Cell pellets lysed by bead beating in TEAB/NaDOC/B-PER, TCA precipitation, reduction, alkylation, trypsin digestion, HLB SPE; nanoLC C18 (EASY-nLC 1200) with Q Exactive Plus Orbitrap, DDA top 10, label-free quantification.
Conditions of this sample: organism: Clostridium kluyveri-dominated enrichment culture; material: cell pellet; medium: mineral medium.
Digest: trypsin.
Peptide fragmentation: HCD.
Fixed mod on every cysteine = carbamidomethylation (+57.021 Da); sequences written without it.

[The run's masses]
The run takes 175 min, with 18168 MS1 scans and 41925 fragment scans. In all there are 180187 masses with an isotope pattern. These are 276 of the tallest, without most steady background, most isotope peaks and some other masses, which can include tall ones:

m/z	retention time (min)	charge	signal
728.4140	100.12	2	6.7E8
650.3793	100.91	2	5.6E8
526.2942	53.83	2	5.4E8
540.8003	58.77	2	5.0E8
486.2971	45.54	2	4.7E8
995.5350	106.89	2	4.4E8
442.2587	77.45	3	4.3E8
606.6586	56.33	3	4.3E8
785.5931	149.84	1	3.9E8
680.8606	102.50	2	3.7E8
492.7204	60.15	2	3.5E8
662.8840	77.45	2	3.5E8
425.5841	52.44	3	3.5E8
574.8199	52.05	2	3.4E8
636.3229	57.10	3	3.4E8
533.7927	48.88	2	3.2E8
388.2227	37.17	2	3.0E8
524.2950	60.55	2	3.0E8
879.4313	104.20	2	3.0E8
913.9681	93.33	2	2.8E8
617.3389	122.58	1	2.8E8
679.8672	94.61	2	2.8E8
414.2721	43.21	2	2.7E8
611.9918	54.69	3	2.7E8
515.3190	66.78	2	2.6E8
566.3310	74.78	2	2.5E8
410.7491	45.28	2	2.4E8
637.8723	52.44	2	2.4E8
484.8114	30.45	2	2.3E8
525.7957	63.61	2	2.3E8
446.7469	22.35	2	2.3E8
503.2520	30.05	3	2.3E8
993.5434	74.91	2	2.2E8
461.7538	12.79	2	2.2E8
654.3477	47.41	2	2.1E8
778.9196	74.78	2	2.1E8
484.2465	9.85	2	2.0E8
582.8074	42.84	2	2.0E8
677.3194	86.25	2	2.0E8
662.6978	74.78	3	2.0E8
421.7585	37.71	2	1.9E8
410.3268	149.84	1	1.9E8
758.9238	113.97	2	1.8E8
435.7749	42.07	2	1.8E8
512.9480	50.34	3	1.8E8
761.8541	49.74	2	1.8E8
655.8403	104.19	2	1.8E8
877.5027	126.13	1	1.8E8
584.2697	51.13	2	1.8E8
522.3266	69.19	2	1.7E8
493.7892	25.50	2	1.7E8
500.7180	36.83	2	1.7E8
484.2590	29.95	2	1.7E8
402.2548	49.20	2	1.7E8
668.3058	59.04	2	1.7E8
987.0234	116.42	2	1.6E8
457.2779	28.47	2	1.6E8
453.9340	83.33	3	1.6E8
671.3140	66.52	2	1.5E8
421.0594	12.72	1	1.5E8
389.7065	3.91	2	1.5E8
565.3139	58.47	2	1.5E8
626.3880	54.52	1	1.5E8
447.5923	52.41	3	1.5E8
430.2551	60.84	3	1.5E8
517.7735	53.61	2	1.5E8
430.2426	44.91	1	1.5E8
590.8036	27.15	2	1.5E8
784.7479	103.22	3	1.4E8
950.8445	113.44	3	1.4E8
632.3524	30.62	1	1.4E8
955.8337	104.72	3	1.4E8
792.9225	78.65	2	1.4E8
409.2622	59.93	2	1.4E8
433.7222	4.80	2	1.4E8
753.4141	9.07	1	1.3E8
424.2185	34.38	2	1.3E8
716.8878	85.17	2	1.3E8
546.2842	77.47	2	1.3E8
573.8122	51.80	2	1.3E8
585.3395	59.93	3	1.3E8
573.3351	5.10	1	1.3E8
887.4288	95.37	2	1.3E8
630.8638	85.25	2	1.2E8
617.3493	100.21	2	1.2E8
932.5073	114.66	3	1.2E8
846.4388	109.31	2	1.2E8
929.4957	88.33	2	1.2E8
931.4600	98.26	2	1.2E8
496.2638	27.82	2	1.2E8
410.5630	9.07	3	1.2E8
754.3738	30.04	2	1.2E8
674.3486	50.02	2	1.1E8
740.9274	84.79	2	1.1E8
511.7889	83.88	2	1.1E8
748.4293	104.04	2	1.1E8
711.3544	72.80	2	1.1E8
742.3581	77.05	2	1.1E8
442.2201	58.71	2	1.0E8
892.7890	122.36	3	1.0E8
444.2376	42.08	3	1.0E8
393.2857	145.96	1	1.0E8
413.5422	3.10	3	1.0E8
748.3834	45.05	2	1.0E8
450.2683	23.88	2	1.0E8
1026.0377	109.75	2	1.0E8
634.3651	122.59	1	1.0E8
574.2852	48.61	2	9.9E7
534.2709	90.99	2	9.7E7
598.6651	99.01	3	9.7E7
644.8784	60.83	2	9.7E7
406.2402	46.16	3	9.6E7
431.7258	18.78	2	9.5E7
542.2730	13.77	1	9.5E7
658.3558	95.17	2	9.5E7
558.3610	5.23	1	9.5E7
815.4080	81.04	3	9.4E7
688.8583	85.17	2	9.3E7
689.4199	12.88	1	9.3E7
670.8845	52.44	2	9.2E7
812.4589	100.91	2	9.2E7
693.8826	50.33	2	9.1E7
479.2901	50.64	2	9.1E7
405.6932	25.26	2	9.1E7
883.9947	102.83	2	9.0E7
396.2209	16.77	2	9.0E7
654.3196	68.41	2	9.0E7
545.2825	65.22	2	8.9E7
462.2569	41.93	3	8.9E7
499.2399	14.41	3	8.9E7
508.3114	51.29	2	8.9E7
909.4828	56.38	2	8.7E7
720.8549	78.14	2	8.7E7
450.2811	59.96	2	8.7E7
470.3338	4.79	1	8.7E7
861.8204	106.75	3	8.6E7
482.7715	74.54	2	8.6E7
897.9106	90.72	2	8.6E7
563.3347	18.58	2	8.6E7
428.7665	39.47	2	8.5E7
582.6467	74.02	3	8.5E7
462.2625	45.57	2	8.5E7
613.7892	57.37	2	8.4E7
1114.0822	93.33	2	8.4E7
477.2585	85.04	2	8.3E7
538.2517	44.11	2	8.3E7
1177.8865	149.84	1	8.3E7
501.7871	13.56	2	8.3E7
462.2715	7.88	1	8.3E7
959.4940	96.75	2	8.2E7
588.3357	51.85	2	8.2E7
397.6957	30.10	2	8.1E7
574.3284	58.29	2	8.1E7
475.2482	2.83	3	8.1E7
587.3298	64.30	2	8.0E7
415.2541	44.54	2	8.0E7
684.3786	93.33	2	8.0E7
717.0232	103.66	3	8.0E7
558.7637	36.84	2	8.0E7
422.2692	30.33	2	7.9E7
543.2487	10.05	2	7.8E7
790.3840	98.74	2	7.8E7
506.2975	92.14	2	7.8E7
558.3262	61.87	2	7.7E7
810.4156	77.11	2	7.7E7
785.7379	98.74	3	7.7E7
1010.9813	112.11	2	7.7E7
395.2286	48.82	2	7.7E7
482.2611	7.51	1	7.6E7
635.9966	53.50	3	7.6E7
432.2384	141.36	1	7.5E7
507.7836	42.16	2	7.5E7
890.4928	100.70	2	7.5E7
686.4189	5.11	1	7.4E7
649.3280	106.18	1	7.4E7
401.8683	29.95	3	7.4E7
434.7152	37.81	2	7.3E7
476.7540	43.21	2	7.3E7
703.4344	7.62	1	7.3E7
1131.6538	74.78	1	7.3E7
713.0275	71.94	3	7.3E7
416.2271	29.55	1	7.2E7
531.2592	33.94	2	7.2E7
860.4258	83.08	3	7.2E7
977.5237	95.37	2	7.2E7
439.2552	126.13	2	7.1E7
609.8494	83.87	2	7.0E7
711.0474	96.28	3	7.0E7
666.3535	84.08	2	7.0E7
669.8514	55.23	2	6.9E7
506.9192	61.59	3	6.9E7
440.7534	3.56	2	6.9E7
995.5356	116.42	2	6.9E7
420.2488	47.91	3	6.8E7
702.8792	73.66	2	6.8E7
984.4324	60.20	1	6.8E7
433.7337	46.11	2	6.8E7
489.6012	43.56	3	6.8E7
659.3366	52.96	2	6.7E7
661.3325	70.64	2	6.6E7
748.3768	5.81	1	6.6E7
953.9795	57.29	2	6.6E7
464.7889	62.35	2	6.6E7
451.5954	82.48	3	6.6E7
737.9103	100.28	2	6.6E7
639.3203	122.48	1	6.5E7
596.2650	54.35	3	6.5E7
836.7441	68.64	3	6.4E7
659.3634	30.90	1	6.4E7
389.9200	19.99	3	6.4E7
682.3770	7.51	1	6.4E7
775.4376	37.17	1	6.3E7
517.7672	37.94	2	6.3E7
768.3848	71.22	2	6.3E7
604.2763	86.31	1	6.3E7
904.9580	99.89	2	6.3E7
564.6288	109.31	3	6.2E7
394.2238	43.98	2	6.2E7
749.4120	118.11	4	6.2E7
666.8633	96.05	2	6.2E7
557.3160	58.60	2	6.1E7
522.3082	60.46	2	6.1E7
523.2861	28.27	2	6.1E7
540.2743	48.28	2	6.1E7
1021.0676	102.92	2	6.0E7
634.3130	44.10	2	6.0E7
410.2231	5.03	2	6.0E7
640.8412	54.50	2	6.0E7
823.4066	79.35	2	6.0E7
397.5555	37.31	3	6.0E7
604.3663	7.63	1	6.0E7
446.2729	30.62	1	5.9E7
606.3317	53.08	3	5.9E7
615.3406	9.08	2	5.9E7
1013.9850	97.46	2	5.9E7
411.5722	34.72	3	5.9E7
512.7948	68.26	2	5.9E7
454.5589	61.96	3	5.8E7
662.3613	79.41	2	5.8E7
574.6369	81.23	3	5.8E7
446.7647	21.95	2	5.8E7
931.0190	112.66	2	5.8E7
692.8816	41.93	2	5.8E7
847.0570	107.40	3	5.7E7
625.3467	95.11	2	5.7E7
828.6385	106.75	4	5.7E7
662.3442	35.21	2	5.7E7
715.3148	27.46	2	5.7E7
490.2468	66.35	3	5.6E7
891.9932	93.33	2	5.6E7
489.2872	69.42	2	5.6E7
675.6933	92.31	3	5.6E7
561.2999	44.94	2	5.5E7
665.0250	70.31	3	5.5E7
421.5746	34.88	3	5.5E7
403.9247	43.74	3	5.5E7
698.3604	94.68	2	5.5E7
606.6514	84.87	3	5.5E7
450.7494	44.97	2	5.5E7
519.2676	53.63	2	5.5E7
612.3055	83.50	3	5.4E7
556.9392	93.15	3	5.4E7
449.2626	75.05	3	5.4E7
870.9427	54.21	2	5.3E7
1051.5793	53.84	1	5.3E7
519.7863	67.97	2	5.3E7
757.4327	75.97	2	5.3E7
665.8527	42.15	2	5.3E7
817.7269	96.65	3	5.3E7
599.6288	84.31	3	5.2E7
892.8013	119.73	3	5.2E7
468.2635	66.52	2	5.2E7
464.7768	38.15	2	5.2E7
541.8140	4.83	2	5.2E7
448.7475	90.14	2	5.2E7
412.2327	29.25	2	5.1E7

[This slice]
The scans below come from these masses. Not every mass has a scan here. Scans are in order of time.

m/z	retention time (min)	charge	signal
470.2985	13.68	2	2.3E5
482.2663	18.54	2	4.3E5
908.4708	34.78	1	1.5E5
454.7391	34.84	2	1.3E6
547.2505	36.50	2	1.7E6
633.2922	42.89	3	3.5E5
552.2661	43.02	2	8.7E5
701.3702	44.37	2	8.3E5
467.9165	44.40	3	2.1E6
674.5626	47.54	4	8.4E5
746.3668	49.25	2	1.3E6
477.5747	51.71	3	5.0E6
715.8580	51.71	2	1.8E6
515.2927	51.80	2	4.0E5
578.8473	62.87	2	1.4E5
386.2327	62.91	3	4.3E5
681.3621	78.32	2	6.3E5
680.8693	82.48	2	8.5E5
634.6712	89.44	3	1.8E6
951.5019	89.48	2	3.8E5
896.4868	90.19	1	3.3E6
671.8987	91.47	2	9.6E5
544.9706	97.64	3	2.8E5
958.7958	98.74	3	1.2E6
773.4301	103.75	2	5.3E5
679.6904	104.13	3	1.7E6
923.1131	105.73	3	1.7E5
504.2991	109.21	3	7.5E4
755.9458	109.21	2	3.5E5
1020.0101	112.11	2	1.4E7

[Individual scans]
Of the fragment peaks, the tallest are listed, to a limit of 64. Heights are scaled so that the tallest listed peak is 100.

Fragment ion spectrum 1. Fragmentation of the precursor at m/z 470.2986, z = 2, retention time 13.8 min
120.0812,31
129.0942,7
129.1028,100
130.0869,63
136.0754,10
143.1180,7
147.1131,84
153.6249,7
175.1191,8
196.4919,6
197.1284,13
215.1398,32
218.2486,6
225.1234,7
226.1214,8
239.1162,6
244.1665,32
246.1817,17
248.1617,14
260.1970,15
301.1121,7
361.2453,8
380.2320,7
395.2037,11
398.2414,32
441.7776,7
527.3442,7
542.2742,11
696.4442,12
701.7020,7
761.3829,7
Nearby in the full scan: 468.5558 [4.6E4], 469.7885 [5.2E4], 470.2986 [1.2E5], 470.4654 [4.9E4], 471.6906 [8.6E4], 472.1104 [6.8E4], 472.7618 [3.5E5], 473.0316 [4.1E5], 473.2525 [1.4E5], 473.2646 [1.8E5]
Sequence: unknown

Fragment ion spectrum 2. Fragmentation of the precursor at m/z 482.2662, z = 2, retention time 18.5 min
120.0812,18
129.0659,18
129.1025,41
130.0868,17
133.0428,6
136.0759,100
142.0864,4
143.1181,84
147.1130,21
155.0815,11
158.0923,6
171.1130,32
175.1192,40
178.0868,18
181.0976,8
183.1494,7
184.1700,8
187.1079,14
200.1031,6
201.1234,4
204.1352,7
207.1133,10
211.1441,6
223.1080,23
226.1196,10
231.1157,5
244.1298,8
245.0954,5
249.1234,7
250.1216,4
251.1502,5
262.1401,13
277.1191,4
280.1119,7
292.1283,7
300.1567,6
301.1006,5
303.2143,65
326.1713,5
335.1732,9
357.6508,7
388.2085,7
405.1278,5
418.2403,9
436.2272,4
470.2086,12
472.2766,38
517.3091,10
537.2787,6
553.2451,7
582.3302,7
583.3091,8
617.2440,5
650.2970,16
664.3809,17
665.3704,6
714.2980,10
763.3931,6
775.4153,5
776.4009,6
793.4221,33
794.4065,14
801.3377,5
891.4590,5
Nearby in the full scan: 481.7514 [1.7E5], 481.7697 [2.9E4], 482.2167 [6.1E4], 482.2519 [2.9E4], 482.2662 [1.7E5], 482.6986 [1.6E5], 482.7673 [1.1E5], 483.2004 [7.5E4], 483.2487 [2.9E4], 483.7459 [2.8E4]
Sequence: AVEFVDKR - almost certain
Explained peaks: 143.1181 [a2], 303.2143 [y2], 175.1192 [y1], 793.4221 [y6], 171.1130 [b2], 120.0812 [imm(F)], 664.3809 [y5], 517.3091 [y4], 418.2403 [y3], 388.2085 [y6-H2O 2+], 300.1567 [b3], 776.4009 [y6-NH3], 158.0923 [y1-NH3], 775.4153 [y6-H2O]

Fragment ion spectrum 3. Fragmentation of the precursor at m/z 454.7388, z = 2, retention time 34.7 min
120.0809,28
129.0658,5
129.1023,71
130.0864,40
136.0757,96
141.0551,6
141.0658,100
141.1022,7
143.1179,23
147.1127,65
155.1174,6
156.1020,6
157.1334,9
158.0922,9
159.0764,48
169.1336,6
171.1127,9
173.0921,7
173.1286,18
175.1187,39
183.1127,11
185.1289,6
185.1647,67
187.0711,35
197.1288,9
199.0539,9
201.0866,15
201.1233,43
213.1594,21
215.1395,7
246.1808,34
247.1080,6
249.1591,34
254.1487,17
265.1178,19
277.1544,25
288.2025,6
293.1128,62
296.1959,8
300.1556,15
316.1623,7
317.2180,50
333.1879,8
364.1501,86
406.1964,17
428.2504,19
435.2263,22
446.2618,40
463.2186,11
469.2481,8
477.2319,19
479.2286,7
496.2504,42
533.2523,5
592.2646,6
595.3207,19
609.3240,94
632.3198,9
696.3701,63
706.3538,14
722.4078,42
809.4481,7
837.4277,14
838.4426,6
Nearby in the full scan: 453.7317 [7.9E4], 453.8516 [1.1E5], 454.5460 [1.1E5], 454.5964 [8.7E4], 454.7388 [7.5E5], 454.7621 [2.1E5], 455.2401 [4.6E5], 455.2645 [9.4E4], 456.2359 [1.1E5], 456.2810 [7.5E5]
Sequence: ADIYEAVK - almost certain
Explained peaks: 136.0757 [imm(Y)], 609.3240 [y5], 364.1501 [int YEA], 129.1023 [y1-H2O], 147.1127 [y1], 317.2180 [y3], 159.0764 [a2], 722.4078 [y6], 130.0864 [y1-NH3], 446.2618 [y4], 187.0711 [b2], 246.1808 [y2], 435.2263 [a4], 477.2319 [int IYEA], 428.2504 [y4-H2O], 406.1964 [int IYE], 300.1556 [b3], 837.4277 [y7], 463.2186 [b4], 592.2646 [b5]

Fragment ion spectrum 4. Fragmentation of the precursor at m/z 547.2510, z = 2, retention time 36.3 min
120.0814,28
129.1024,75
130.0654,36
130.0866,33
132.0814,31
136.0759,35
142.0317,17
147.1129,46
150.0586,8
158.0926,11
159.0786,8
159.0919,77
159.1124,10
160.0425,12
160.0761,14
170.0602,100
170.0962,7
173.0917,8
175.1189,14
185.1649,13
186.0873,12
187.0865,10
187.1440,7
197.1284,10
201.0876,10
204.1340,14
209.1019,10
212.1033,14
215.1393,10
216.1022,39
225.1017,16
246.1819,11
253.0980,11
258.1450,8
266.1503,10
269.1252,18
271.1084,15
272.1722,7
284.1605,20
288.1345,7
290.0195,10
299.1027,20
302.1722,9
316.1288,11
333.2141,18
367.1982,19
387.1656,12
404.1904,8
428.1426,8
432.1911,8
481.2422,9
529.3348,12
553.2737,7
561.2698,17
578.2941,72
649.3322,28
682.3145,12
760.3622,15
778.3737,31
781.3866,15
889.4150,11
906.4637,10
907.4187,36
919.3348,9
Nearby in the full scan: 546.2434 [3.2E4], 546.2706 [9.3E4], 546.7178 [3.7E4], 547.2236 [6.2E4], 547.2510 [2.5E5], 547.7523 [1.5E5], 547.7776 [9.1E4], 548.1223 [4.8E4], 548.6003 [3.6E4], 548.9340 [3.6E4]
Sequence: WEEAPNGYK - almost certain
Explained peaks: 159.0919 [imm(W)], 129.1024 [y1-H2O], 578.2941 [y5], 147.1129 [y1], 907.4187 [y8], 136.0759 [imm(Y)], 130.0866 [y1-NH3], 778.3737 [y7], 649.3322 [y6], 367.1982 [y3], 269.1252 [int PNG], 561.2698 [y5-NH3], 760.3622 [y7-H2O], 316.1288 [b2], 889.4150 [y8-H2O], 481.2422 [y4], 432.1911 [int PNGY], 288.1345 [a2]

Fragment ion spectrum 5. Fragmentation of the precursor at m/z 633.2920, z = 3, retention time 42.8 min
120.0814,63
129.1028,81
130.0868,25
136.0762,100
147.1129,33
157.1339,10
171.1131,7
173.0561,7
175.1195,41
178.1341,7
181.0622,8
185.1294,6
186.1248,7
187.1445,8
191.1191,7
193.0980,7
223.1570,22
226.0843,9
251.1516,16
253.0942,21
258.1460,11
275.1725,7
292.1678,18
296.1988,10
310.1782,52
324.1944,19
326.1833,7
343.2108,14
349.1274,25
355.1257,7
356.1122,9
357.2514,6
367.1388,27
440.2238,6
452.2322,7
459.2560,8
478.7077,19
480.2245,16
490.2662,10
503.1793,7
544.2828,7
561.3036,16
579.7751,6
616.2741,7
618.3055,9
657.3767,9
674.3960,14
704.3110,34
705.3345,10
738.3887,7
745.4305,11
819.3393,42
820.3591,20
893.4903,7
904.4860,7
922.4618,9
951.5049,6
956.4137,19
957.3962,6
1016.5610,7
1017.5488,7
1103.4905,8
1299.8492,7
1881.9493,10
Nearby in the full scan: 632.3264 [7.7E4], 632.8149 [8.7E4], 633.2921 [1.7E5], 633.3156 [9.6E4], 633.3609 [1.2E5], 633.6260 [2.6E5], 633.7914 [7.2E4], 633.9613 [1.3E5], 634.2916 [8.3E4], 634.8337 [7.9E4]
Sequence: NDHIITTFHDSCNPAR - almost certain
Explained peaks: 120.0814 [imm(F)], 819.3393 [y7], 175.1195 [y1], 704.3110 [y6], 367.1388 [b3], 349.1274 [b3-H2O], 478.7077 [y8 2+], 956.4137 [y8], 480.2245 [b4], 343.2108 [y3], 1103.4905 [y9], 326.1833 [y3-NH3], 452.2322 [a4], 440.2238 [y4-NH3]

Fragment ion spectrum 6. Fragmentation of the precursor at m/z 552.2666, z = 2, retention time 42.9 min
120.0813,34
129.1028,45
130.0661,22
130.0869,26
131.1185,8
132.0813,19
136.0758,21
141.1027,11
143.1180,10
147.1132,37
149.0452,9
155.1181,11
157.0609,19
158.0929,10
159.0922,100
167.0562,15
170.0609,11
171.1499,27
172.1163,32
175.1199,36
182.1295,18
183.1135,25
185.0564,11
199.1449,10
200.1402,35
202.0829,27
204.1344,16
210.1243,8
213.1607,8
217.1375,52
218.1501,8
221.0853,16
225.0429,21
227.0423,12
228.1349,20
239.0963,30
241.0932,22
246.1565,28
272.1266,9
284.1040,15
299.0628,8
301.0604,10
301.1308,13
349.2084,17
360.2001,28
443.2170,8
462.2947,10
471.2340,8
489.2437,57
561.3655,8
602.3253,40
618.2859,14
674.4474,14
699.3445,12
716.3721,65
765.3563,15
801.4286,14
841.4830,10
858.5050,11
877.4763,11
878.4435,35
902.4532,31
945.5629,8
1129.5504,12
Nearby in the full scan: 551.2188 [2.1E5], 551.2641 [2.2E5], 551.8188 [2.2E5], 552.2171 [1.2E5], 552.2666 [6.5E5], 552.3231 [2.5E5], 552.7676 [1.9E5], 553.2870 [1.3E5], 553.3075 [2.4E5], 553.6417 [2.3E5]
Sequence: SNWNIENAR - almost certain
Explained peaks: 159.0922 [imm(W)], 716.3721 [y6], 489.2437 [y4], 602.3253 [y5], 175.1199 [y1], 902.4532 [y7], 246.1565 [y2], 360.2001 [y3], 202.0829 [b2], 699.3445 [y6-NH3], 185.0564 [b2-NH3], 158.0929 [y1-NH3], 471.2340 [y4-H2O], 443.2170 [y7-NH3 2+]

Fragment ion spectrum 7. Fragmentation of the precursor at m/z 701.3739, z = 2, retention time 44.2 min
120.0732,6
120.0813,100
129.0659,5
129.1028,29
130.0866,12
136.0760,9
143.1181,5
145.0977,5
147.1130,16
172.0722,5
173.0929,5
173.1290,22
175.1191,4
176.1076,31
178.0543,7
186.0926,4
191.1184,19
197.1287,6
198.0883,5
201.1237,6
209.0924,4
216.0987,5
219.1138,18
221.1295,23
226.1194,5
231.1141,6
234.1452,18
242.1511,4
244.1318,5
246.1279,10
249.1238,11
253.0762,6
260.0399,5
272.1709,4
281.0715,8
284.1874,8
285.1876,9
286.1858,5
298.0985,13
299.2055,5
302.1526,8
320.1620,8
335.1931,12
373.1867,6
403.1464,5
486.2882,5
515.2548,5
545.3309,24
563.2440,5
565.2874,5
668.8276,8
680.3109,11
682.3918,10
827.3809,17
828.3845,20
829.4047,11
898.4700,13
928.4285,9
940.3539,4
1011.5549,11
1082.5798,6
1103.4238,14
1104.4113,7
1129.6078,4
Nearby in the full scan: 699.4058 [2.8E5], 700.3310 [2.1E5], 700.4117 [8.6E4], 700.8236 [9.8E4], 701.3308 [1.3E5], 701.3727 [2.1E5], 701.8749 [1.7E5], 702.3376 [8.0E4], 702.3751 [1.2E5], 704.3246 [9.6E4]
Sequence: FATALSEHPITSK - almost certain
Explained peaks: 120.0813 [imm(F)], 129.1028 [y1-H2O], 545.3309 [y5], 191.1184 [a2], 234.1452 [y2], 219.1138 [b2], 147.1130 [y1], 898.4700 [y8], 130.0866 [y1-NH3], 335.1931 [y3], 1011.5549 [y9], 682.3918 [y6], 302.1526 [b3-H2O], 320.1620 [b3], 1082.5798 [y10], 373.1867 [b4-H2O], 226.1194 [int ATA-H2O], 244.1318 [int ATA]

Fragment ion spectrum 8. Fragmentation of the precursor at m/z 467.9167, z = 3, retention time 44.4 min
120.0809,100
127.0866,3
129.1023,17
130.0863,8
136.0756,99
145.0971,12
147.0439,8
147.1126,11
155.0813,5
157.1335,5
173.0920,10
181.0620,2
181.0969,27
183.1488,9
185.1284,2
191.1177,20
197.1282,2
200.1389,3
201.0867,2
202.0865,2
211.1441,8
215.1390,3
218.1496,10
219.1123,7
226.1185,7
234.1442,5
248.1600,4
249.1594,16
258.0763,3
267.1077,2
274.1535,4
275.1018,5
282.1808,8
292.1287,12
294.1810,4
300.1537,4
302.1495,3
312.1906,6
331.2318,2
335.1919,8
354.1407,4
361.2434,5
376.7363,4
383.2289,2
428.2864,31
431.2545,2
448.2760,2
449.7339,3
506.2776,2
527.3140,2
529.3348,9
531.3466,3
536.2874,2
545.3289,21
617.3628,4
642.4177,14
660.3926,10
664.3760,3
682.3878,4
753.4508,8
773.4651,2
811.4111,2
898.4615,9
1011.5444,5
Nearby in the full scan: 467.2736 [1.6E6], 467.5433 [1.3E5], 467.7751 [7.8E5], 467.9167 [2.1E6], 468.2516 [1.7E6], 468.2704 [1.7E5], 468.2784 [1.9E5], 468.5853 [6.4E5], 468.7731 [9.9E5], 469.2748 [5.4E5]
The same neutral mass as scan 7, at another charge and at about the same time. Recurring here: that scan's b2, y1, y2, y3, y5, y6, y8 and y9.
Sequence: FATALSEHPITSK - almost certain
Explained peaks: 120.0809 [imm(F)], 545.3289 [y5], 191.1177 [a2], 129.1023 [y1-H2O], 147.1126 [y1], 898.4615 [y8], 130.0863 [y1-NH3], 335.1919 [y3], 219.1123 [b2], 312.1906 [int PIT], 234.1442 [y2], 1011.5444 [y9], 682.3878 [y6], 294.1810 [int PIT-H2O], 354.1407 [int SEH], 449.7339 [y8 2+], 664.3760 [y6-H2O], 302.1495 [b3-H2O], 448.2760 [y4], 506.2776 [y9 2+], 527.3140 [y5-H2O]

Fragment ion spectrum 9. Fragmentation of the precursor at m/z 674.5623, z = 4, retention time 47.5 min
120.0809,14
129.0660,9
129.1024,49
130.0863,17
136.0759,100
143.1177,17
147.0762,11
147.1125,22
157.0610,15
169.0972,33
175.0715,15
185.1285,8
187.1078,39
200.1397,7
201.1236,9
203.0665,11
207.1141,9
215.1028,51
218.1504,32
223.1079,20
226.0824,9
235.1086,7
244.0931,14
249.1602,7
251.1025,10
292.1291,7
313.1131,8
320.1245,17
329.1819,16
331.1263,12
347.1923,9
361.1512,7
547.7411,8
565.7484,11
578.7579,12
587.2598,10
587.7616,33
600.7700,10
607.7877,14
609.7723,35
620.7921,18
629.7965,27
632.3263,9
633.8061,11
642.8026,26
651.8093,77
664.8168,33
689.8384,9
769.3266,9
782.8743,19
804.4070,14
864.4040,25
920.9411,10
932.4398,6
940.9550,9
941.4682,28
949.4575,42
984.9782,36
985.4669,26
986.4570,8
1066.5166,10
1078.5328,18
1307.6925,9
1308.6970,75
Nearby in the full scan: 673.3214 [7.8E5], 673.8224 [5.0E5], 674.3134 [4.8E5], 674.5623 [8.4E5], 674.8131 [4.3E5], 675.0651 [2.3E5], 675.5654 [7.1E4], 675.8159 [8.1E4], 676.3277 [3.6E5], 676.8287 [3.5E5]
Sequence: VDSSSSYAGLYGEDGKHHETNLEAK with an M+1 precursor - almost certain
Explained peaks: 136.0759 [imm(Y)], 215.1028 [b2], 129.1024 [y1-H2O], 949.4575 [y17 2+], 187.1078 [a2], 984.9782 [y18 2+], 218.1504 [y2], 941.4682 [y8], 864.4040 [y15 2+], 147.1125 [y1], 223.1079 [int SY-CO], 782.8743 [y14 2+], 1078.5328 [y9], 620.7921 [y23 4+], 130.0863 [y1-NH3], 329.1819 [y3-H2O], 157.0610 [int SS-H2O], 175.0715 [int SS], 804.4070 [y7], 203.0665 [int DS], 147.0762 [int SS-CO], 251.1025 [int SY], 1066.5166 [y19 2+], 920.9411 [y16 2+], 207.1141 [int YA-CO], 689.8384 [y12 2+], 940.9550 [y17-NH3 2+], 347.1923 [y3], 129.0660 [int AG], 201.1236 [y2-NH3], 632.3263 [y11 2+], 292.1291 [int YAG], 200.1397 [y2-H2O], 235.1086 [int YA]

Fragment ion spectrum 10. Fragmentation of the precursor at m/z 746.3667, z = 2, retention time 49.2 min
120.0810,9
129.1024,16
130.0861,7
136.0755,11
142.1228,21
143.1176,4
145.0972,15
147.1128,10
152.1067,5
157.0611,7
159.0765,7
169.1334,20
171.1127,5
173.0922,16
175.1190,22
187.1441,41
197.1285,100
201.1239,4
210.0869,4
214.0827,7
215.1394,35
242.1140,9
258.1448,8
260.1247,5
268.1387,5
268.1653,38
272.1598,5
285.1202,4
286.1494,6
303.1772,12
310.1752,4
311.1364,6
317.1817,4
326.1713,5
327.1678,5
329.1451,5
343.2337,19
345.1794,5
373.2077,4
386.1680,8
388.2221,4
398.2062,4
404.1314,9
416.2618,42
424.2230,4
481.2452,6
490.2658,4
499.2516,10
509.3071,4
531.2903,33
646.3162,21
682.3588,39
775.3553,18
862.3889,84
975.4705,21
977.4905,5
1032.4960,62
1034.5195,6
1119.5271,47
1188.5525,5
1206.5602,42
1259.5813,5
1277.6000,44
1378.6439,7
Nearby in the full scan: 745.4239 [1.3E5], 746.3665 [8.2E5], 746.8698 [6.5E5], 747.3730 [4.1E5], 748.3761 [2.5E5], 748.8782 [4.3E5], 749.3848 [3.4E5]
Sequence: ITASSGLSEDDIQR - almost certain
Explained peaks: 197.1285 [b2-H2O], 862.3889 [y7], 1032.4960 [y9], 1119.5271 [y10], 1277.6000 [y12], 1206.5602 [y11], 416.2618 [y3], 187.1441 [a2], 268.1653 [b3-H2O], 215.1394 [b2], 531.2903 [y4], 175.1190 [y1], 975.4705 [y8], 646.3162 [y5], 775.3553 [y6], 173.0922 [int TA], 145.0972 [int TA-CO], 303.1772 [y2], 499.2516 [b6-H2O], 242.1140 [int TAS-H2O], 258.1448 [int SGL], 1378.6439 [y13], 159.0765 [int AS], 286.1494 [y2-NH3], 1259.5813 [y12-H2O], 260.1247 [int TAS], 345.1794 [int SSGL], 1188.5525 [y11-H2O], 171.1127 [int GL], 373.2077 [b4], 143.1176 [int GL-CO], 201.1239 [int LS]

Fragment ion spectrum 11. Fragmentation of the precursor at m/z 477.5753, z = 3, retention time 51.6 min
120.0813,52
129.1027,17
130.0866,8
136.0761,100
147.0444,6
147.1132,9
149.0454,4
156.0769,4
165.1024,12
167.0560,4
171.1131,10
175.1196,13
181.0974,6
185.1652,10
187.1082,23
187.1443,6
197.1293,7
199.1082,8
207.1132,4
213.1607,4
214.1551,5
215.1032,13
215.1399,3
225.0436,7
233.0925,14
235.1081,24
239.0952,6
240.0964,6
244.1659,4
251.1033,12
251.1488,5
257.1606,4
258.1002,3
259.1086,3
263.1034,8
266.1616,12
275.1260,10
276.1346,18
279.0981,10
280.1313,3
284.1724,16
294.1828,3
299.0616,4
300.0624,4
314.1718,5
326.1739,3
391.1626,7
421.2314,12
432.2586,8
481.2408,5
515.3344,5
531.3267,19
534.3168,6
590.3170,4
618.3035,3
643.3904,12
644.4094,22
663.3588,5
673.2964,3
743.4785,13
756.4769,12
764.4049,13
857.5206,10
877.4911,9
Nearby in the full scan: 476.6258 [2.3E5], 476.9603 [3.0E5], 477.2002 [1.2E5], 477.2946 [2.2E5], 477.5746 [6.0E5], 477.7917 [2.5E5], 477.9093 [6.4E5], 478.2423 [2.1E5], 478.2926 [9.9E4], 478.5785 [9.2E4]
Sequence: YDFQITEIHHK - almost certain
Explained peaks: 136.0761 [imm(Y)], 120.0813 [imm(F)], 129.1027 [y1-H2O], 284.1724 [y2], 764.4049 [y6], 266.1616 [y2-H2O], 421.2314 [y3], 251.1033 [a2], 279.0981 [b2], 877.4911 [y7], 147.1132 [y1], 130.0866 [y1-NH3], 391.1626 [int DFQ], 534.3168 [y4], 663.3588 [y5], 481.2408 [int TEIH]

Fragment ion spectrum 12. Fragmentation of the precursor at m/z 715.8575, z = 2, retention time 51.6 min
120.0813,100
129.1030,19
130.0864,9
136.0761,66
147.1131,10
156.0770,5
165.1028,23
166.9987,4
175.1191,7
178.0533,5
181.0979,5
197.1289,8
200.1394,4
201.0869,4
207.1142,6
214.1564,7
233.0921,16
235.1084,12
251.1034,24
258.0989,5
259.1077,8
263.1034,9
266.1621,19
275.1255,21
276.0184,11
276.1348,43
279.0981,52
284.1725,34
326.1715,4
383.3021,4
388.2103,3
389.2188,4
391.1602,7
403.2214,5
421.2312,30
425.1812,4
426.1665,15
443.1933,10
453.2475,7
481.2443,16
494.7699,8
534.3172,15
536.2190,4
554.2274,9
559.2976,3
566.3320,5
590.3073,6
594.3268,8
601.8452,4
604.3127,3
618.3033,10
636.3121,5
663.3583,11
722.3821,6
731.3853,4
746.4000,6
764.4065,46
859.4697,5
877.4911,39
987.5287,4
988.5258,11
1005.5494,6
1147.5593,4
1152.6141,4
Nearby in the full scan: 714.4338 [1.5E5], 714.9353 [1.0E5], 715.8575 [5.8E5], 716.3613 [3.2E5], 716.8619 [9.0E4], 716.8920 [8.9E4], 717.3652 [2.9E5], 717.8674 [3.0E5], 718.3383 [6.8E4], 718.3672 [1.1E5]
The same neutral mass as scan 11, in a different charge state and at about the same time. Recurring here: scan 11's b2, y1, y2, y3, y4, y5, y6 and y7.
Sequence: YDFQITEIHHK - almost certain
Explained peaks: 120.0813 [imm(F)], 136.0761 [imm(Y)], 279.0981 [b2], 764.4065 [y6], 276.1348 [int FQ], 877.4911 [y7], 284.1725 [y2], 421.2312 [y3], 251.1034 [a2], 275.1255 [int HH], 266.1621 [y2-H2O], 129.1030 [y1-H2O], 481.2443 [int TEIH], 534.3172 [y4], 426.1665 [b3], 235.1084 [int DF-CO], 663.3583 [y5], 988.5258 [y8-NH3], 147.1131 [y1], 130.0864 [y1-NH3], 554.2274 [b4], 263.1034 [int DF], 494.7699 [y8-NH3 2+], 391.1602 [int DFQ], 1005.5494 [y8], 746.4000 [y6-H2O], 403.2214 [y3-H2O], 536.2190 [b4-H2O], 1152.6141 [y9], 389.2188 [int FQI], 388.2103 [int IHH]

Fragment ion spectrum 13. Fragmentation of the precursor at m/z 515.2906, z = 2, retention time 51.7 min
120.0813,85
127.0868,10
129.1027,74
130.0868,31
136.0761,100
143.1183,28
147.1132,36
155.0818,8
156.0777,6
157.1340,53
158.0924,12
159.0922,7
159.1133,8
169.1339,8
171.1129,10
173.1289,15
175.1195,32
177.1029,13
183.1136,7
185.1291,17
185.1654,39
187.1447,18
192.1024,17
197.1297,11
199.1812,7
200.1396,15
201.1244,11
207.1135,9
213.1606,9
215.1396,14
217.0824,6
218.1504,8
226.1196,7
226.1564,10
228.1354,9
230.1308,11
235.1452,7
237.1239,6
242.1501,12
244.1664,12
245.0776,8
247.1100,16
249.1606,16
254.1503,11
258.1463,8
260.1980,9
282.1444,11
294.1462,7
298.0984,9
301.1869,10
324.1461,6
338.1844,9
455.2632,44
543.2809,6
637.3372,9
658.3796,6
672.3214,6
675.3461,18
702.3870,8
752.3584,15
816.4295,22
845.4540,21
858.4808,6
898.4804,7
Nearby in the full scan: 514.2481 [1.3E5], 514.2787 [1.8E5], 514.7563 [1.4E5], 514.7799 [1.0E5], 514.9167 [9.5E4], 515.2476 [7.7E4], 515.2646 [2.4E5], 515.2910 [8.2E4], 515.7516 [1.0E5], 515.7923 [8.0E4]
Sequence: AIGLGYPGGPK - almost certain
Explained peaks: 136.0761 [imm(Y)], 129.1027 [y1-H2O], 157.1340 [a2], 455.2632 [y5], 147.1132 [y1], 130.0868 [y1-NH3], 845.4540 [y9], 675.3461 [y7], 185.1291 [b2], 242.1501 [b3], 244.1664 [y2], 226.1564 [y2-H2O], 301.1869 [y3], 228.1354 [y5 2+]

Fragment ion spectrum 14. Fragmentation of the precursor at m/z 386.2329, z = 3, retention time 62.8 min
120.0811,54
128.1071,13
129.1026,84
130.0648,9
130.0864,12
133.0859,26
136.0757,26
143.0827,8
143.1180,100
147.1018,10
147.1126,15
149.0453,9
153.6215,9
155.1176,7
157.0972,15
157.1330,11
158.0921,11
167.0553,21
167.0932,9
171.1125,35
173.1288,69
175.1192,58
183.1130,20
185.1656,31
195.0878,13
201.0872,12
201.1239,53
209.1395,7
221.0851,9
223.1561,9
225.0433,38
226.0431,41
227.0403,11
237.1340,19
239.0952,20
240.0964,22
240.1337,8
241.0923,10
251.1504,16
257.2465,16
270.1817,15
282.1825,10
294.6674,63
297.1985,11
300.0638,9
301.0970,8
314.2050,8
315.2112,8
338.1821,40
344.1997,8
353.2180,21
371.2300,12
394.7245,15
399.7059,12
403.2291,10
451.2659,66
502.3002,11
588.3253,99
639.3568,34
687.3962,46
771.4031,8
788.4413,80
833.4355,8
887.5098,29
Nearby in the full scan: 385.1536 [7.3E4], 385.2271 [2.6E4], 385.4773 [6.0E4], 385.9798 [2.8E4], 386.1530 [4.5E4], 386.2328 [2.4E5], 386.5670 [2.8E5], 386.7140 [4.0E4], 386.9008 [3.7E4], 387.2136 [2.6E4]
Sequence: VGLVTVHLYR - highly likely
Explained peaks: 143.1180 [int GL-CO], 588.3253 [y4], 129.1026 [a2], 788.4413 [y6], 173.1288 [int VT-CO], 451.2659 [y3], 294.6674 [y4 2+], 175.1192 [y1], 201.1239 [int VT], 687.3962 [y5], 338.1821 [y2], 171.1125 [int GL], 887.5098 [y7], 136.0757 [imm(Y)], 183.1130 [int VT-H2O], 237.1340 [int VH], 251.1504 [int HL], 394.7245 [y6 2+], 270.1817 [b3], 157.0972 [b2], 371.2300 [int GLVT], 158.0921 [y1-NH3], 223.1561 [int HL-CO], 344.1997 [y5 2+], 314.2050 [int LVT], 209.1395 [int VH-CO]

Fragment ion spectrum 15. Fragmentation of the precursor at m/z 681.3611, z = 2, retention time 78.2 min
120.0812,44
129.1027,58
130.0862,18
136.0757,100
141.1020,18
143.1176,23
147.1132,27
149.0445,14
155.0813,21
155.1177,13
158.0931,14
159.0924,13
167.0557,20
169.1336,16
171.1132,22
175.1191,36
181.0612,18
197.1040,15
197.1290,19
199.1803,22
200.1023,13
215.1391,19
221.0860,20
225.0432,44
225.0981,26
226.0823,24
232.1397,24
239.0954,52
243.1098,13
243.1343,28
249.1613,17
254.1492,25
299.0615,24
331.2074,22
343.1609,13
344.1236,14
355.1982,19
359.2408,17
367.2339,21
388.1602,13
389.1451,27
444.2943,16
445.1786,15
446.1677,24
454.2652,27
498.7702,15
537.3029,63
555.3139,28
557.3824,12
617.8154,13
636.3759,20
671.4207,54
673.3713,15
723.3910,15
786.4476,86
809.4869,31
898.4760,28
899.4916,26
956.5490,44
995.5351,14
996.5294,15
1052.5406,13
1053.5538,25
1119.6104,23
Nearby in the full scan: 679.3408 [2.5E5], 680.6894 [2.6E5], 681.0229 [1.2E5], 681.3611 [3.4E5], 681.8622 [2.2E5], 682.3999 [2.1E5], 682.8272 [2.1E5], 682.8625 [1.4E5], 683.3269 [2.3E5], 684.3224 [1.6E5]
Sequence: QNYGIN(+0.98)NLLVGR - almost certain
Explained peaks: 136.0757 [imm(Y)], 786.4476 [y7], 671.4207 [y6], 956.5490 [y9], 175.1191 [y1], 389.1451 [b3-NH3], 225.0981 [b2-H2O], 232.1397 [y2], 446.1677 [b4-NH3], 226.0823 [b2-NH3], 1119.6104 [y10], 331.2074 [y3], 444.2943 [y4], 445.1786 [b4-H2O], 158.0931 [y1-NH3], 343.1609 [int IN(+0.98)N], 388.1602 [b3-H2O], 243.1098 [b2], 557.3824 [y5]

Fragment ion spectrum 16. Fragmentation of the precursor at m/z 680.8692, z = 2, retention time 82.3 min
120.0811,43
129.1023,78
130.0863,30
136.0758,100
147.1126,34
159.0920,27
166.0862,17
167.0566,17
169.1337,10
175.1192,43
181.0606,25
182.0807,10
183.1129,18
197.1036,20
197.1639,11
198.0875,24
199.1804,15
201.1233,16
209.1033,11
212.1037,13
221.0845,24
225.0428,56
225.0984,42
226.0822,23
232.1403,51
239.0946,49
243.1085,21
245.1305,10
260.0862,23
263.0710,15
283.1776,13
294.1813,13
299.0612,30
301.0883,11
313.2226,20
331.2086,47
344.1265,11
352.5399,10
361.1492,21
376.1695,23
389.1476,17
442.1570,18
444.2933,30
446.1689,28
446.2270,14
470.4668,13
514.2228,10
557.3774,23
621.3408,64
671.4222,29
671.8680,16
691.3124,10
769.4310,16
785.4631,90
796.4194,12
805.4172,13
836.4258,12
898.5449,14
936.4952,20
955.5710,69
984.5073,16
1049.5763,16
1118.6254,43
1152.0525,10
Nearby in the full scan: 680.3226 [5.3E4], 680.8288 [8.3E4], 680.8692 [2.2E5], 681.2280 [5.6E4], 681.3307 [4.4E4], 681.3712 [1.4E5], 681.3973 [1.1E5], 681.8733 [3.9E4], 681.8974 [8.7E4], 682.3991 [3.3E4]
Against scan 15, the neutral mass is about 0.98 Da lighter. The peaks in common include scan 15's b2, y1, y2, y3, y4, y5 and y6. Moved by the same mass: scan 15's y7 to 785.4631, y9 to 955.5710, y10 to 1118.6254.
Sequence: QNYGINNLLVGR - almost certain
Explained peaks: 136.0758 [imm(Y)], 785.4631 [y7], 955.5710 [y9], 232.1403 [y2], 331.2086 [y3], 175.1192 [y1], 1118.6254 [y10], 225.0984 [b2-H2O], 444.2933 [y4], 671.4222 [y6], 446.1689 [b4-NH3], 557.3774 [y5], 226.0822 [b2-NH3], 243.1085 [b2], 389.1476 [b3-NH3], 671.8680 [precursor-H2O 2+], 898.5449 [y8]

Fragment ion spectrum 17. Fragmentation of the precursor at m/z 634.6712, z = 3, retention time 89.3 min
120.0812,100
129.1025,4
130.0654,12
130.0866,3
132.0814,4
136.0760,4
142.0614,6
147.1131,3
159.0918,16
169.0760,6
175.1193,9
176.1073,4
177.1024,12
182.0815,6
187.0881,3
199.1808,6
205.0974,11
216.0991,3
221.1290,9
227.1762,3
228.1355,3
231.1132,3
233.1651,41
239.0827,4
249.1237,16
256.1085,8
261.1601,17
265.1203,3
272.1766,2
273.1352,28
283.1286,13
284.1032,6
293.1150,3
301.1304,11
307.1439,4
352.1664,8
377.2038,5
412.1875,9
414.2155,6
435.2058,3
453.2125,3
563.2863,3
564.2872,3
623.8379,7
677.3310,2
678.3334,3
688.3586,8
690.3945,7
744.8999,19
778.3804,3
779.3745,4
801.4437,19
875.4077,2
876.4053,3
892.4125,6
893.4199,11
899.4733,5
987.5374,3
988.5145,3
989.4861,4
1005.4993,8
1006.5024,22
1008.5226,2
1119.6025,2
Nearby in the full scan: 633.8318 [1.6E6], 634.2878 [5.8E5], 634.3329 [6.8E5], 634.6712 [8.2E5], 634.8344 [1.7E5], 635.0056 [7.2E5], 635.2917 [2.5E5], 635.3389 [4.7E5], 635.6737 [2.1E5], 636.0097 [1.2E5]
Sequence: NWILENQTGRPSFIAR - highly likely
Explained peaks: 120.0812 [imm(F)], 273.1352 [a2], 744.8999 [y13 2+], 801.4437 [y14 2+], 159.0918 [imm(W)], 301.1304 [b2], 175.1193 [y1], 688.3586 [y12 2+], 690.3945 [y6], 623.8379 [y11 2+], 284.1032 [b2-NH3], 414.2155 [b3], 199.1808 [int IL-CO], 987.5374 [y9-NH3], 227.1762 [int IL]
Probable second peptide in the scan: FLLNTNWTEK, 2+, precursor 633.33. Ions: 147.1131 [y1], 261.1601 [b2], 377.2038 [y3], 563.2863 [y4], 677.3310 [y5], 778.3804 [y6], 892.4125 [y7], 1005.4993 [y8]

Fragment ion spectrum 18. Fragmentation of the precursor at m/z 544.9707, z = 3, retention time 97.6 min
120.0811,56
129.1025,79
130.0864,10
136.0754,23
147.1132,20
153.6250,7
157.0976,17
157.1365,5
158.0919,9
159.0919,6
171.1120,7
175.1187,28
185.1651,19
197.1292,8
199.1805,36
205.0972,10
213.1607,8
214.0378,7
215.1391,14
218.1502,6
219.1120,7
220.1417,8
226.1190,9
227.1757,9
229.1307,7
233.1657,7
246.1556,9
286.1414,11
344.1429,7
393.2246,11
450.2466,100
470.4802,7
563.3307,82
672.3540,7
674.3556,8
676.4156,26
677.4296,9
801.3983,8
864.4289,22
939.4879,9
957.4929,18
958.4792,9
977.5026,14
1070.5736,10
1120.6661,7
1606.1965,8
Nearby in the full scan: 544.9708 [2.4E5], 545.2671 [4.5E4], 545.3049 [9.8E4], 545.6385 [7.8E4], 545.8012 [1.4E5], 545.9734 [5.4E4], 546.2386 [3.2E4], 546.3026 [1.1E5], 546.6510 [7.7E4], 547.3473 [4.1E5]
Sequence: GVELDKDSLIIGFAR - almost certain
Explained peaks: 450.2466 [y4], 563.3307 [y5], 129.1025 [a2], 120.0811 [imm(F)], 199.1805 [int LI-CO], 175.1187 [y1], 676.4156 [y6], 957.4929 [b9], 157.0976 [b2], 393.2246 [y3], 286.1414 [b3], 1070.5736 [b10], 205.0972 [int GF], 227.1757 [int LI], 246.1556 [y2], 939.4879 [b9-H2O], 158.0919 [y1-NH3], 171.1120 [int IG], 229.1307 [y2-NH3], 219.1120 [int FA]

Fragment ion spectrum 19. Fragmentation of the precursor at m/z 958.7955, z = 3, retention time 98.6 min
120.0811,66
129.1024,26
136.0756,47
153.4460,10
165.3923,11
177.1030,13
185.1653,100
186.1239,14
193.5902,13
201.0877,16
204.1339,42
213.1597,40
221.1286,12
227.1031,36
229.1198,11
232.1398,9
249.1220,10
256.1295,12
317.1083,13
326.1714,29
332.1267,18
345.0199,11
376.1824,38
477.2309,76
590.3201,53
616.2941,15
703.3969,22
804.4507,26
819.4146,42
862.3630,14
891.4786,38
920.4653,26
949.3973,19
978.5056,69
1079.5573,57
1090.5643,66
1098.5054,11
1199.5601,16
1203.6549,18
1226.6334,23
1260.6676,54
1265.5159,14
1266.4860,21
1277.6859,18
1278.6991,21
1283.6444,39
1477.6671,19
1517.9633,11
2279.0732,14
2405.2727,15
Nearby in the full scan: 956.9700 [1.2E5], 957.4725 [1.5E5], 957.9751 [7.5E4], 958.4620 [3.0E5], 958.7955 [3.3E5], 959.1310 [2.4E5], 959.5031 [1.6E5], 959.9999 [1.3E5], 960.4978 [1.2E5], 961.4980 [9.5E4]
Sequence: LVSNDSPKNDEYDLGFTSSTLLTGDGK with an M+1 precursor - almost certain
Explained peaks: 185.1653 [a2], 477.2309 [y5], 978.5056 [y10], 120.0811 [imm(F)], 1079.5573 [y11], 590.3201 [y6], 136.0756 [imm(Y)], 204.1339 [y2], 213.1597 [b2], 1283.6444 [y13], 891.4786 [y9], 376.1824 [y4], 804.4507 [y8], 129.1024 [y1-H2O], 1226.6334 [y12], 703.3969 [y7], 1477.6671 [b13], 1199.5601 [b11], 616.2941 [b6], 186.1239 [y2-H2O], 317.1083 [int SND], 221.1286 [int FT-CO], 229.1198 [int DL], 249.1220 [int FT]

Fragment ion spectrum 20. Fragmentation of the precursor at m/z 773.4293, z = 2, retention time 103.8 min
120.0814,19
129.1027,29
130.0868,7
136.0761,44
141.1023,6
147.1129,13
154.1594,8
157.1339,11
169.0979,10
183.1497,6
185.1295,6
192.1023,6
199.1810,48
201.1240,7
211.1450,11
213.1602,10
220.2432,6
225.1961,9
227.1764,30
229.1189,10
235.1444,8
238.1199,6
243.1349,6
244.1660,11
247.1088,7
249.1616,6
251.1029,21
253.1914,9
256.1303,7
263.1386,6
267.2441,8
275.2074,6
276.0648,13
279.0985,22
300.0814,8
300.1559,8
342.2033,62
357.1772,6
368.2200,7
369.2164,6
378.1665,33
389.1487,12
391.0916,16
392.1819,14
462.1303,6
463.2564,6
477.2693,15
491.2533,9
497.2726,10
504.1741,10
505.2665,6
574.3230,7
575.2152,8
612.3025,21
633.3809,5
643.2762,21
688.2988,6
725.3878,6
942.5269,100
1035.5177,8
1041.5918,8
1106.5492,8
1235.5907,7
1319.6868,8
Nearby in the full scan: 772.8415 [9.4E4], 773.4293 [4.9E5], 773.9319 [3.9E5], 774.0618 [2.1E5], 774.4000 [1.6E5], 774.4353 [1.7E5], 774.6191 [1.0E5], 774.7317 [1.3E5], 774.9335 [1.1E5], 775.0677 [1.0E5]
Sequence: IIDYVPASLQDLAK - highly likely
Explained peaks: 942.5269 [y9], 342.2033 [b3], 199.1810 [a2], 136.0761 [imm(Y)], 378.1665 [int DYV], 227.1764 [b2], 129.1027 [y1-H2O], 612.3025 [int PASLQD], 477.2693 [a4], 392.1819 [int IDY], 147.1129 [y1], 497.2726 [int PASLQ], 491.2533 [int IDYV], 300.1559 [int DLA], 1319.6868 [y12], 1041.5918 [y10], 201.1240 [y2-NH3], 574.3230 [y5], 130.0868 [y1-NH3], 256.1303 [int PAS], 505.2665 [b4], 357.1772 [int LQD], 463.2564 [y9-NH3 2+], 369.2164 [int PASL], 238.1199 [int PAS-H2O]

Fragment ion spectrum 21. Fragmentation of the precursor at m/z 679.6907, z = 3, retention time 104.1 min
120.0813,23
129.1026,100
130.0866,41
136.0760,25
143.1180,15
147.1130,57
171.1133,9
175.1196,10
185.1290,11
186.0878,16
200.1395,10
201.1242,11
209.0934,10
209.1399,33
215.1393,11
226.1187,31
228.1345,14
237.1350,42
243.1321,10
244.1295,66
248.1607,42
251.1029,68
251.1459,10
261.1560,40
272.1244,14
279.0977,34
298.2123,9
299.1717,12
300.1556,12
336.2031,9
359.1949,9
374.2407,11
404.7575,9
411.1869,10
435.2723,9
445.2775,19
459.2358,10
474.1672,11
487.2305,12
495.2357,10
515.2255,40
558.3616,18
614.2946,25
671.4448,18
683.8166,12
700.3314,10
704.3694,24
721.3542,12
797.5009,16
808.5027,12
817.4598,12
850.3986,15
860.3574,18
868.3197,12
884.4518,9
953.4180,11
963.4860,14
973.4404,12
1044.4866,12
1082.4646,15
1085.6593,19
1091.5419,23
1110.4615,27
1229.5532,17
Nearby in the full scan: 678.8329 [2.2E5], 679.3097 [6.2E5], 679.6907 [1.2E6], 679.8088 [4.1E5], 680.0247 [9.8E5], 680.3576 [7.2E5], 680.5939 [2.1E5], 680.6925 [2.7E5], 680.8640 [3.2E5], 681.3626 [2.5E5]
Sequence: DYVHVMDLANAHLLALNK - almost certain
Explained peaks: 129.1026 [y1-H2O], 251.1029 [a2], 244.1295 [y2-NH3], 147.1130 [y1], 237.1350 [int VH], 130.0866 [y1-NH3], 515.2255 [b4], 261.1560 [y2], 279.0977 [b2], 209.1399 [int VH-CO], 136.0760 [imm(Y)], 614.2946 [b5], 445.2775 [y4], 671.4448 [y6], 558.3616 [y5], 860.3574 [b7], 1229.5532 [b11], 186.0878 [int AN], 228.1345 [int LN], 487.2305 [b8 2+], 808.5027 [y7], 299.1717 [int LAN], 1044.4866 [b9], 683.8166 [b12 2+], 973.4404 [b8], 300.1556 [int DLA], 374.2407 [y3], 185.1290 [int LA], 200.1395 [int LN-CO], 336.2031 [int VHV], 298.2123 [int LLA], 404.7575 [y7 2+], 435.2723 [int AHLL]

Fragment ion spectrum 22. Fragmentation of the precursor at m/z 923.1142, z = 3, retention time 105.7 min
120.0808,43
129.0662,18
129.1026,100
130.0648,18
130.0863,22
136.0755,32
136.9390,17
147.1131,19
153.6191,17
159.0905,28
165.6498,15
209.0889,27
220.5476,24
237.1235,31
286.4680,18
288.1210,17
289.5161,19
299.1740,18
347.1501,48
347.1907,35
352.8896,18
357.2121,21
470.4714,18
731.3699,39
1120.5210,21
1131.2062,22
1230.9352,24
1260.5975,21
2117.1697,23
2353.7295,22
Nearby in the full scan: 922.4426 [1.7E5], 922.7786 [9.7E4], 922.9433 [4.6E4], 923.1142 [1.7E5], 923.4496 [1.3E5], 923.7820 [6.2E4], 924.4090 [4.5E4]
Sequence: not identified

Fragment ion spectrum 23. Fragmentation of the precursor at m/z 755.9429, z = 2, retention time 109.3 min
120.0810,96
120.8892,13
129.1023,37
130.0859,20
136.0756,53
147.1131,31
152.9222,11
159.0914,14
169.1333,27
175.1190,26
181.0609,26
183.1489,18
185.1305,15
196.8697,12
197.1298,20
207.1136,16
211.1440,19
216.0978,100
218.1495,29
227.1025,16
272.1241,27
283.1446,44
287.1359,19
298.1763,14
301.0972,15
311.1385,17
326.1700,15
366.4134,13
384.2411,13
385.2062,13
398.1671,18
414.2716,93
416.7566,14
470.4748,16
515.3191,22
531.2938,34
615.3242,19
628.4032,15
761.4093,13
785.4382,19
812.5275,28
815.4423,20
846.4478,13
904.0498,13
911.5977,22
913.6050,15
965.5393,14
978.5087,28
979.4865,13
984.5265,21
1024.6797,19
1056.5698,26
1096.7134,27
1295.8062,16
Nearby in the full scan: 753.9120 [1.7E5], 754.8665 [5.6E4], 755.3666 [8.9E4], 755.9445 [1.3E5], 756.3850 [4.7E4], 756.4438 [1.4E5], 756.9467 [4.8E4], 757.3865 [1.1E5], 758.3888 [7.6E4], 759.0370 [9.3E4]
Sequence: SQAEALVALLTPVAK - almost certain
Explained peaks: 216.0978 [b2], 414.2716 [y4], 129.1023 [y1-H2O], 147.1131 [y1], 218.1495 [y2], 812.5275 [y8], 272.1241 [int AEA], 911.5977 [y9], 515.3191 [y5], 130.0859 [y1-NH3], 1024.6797 [y10], 287.1359 [b3], 398.1671 [b4-H2O], 1295.8062 [y13], 628.4032 [y6], 298.1763 [int TPV], 385.2062 [int AEAL]

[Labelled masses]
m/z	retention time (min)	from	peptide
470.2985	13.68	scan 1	unlabelled
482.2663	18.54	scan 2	AVEFVDKR
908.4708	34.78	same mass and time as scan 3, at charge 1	ADIYEAVK
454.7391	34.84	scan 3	ADIYEAVK
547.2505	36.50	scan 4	WEEAPNGYK
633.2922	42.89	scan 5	NDHIITTFHDSCNPAR
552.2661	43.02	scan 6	SNWNIENAR
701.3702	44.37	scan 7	FATALSEHPITSK
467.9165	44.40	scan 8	FATALSEHPITSK
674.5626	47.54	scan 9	VDSSSSYAGLYGEDGKHHETNLEAK with an M+1 precursor
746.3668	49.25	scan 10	ITASSGLSEDDIQR
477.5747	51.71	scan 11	YDFQITEIHHK
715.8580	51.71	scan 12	YDFQITEIHHK
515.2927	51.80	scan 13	AIGLGYPGGPK
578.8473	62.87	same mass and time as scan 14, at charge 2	VGLVTVHLYR
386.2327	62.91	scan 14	VGLVTVHLYR
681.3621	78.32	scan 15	QNYGIN(+0.98)NLLVGR
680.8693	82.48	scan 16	QNYGINNLLVGR
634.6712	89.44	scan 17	NWILENQTGRPSFIAR
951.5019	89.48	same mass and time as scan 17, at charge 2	NWILENQTGRPSFIAR
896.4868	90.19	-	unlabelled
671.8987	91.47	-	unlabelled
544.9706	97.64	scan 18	GVELDKDSLIIGFAR
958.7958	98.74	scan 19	LVSNDSPKNDEYDLGFTSSTLLTGDGK with an M+1 precursor
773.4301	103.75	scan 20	IIDYVPASLQDLAK
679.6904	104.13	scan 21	DYVHVMDLANAHLLALNK
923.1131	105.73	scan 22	unlabelled
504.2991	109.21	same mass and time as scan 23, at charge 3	SQAEALVALLTPVAK
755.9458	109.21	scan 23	SQAEALVALLTPVAK
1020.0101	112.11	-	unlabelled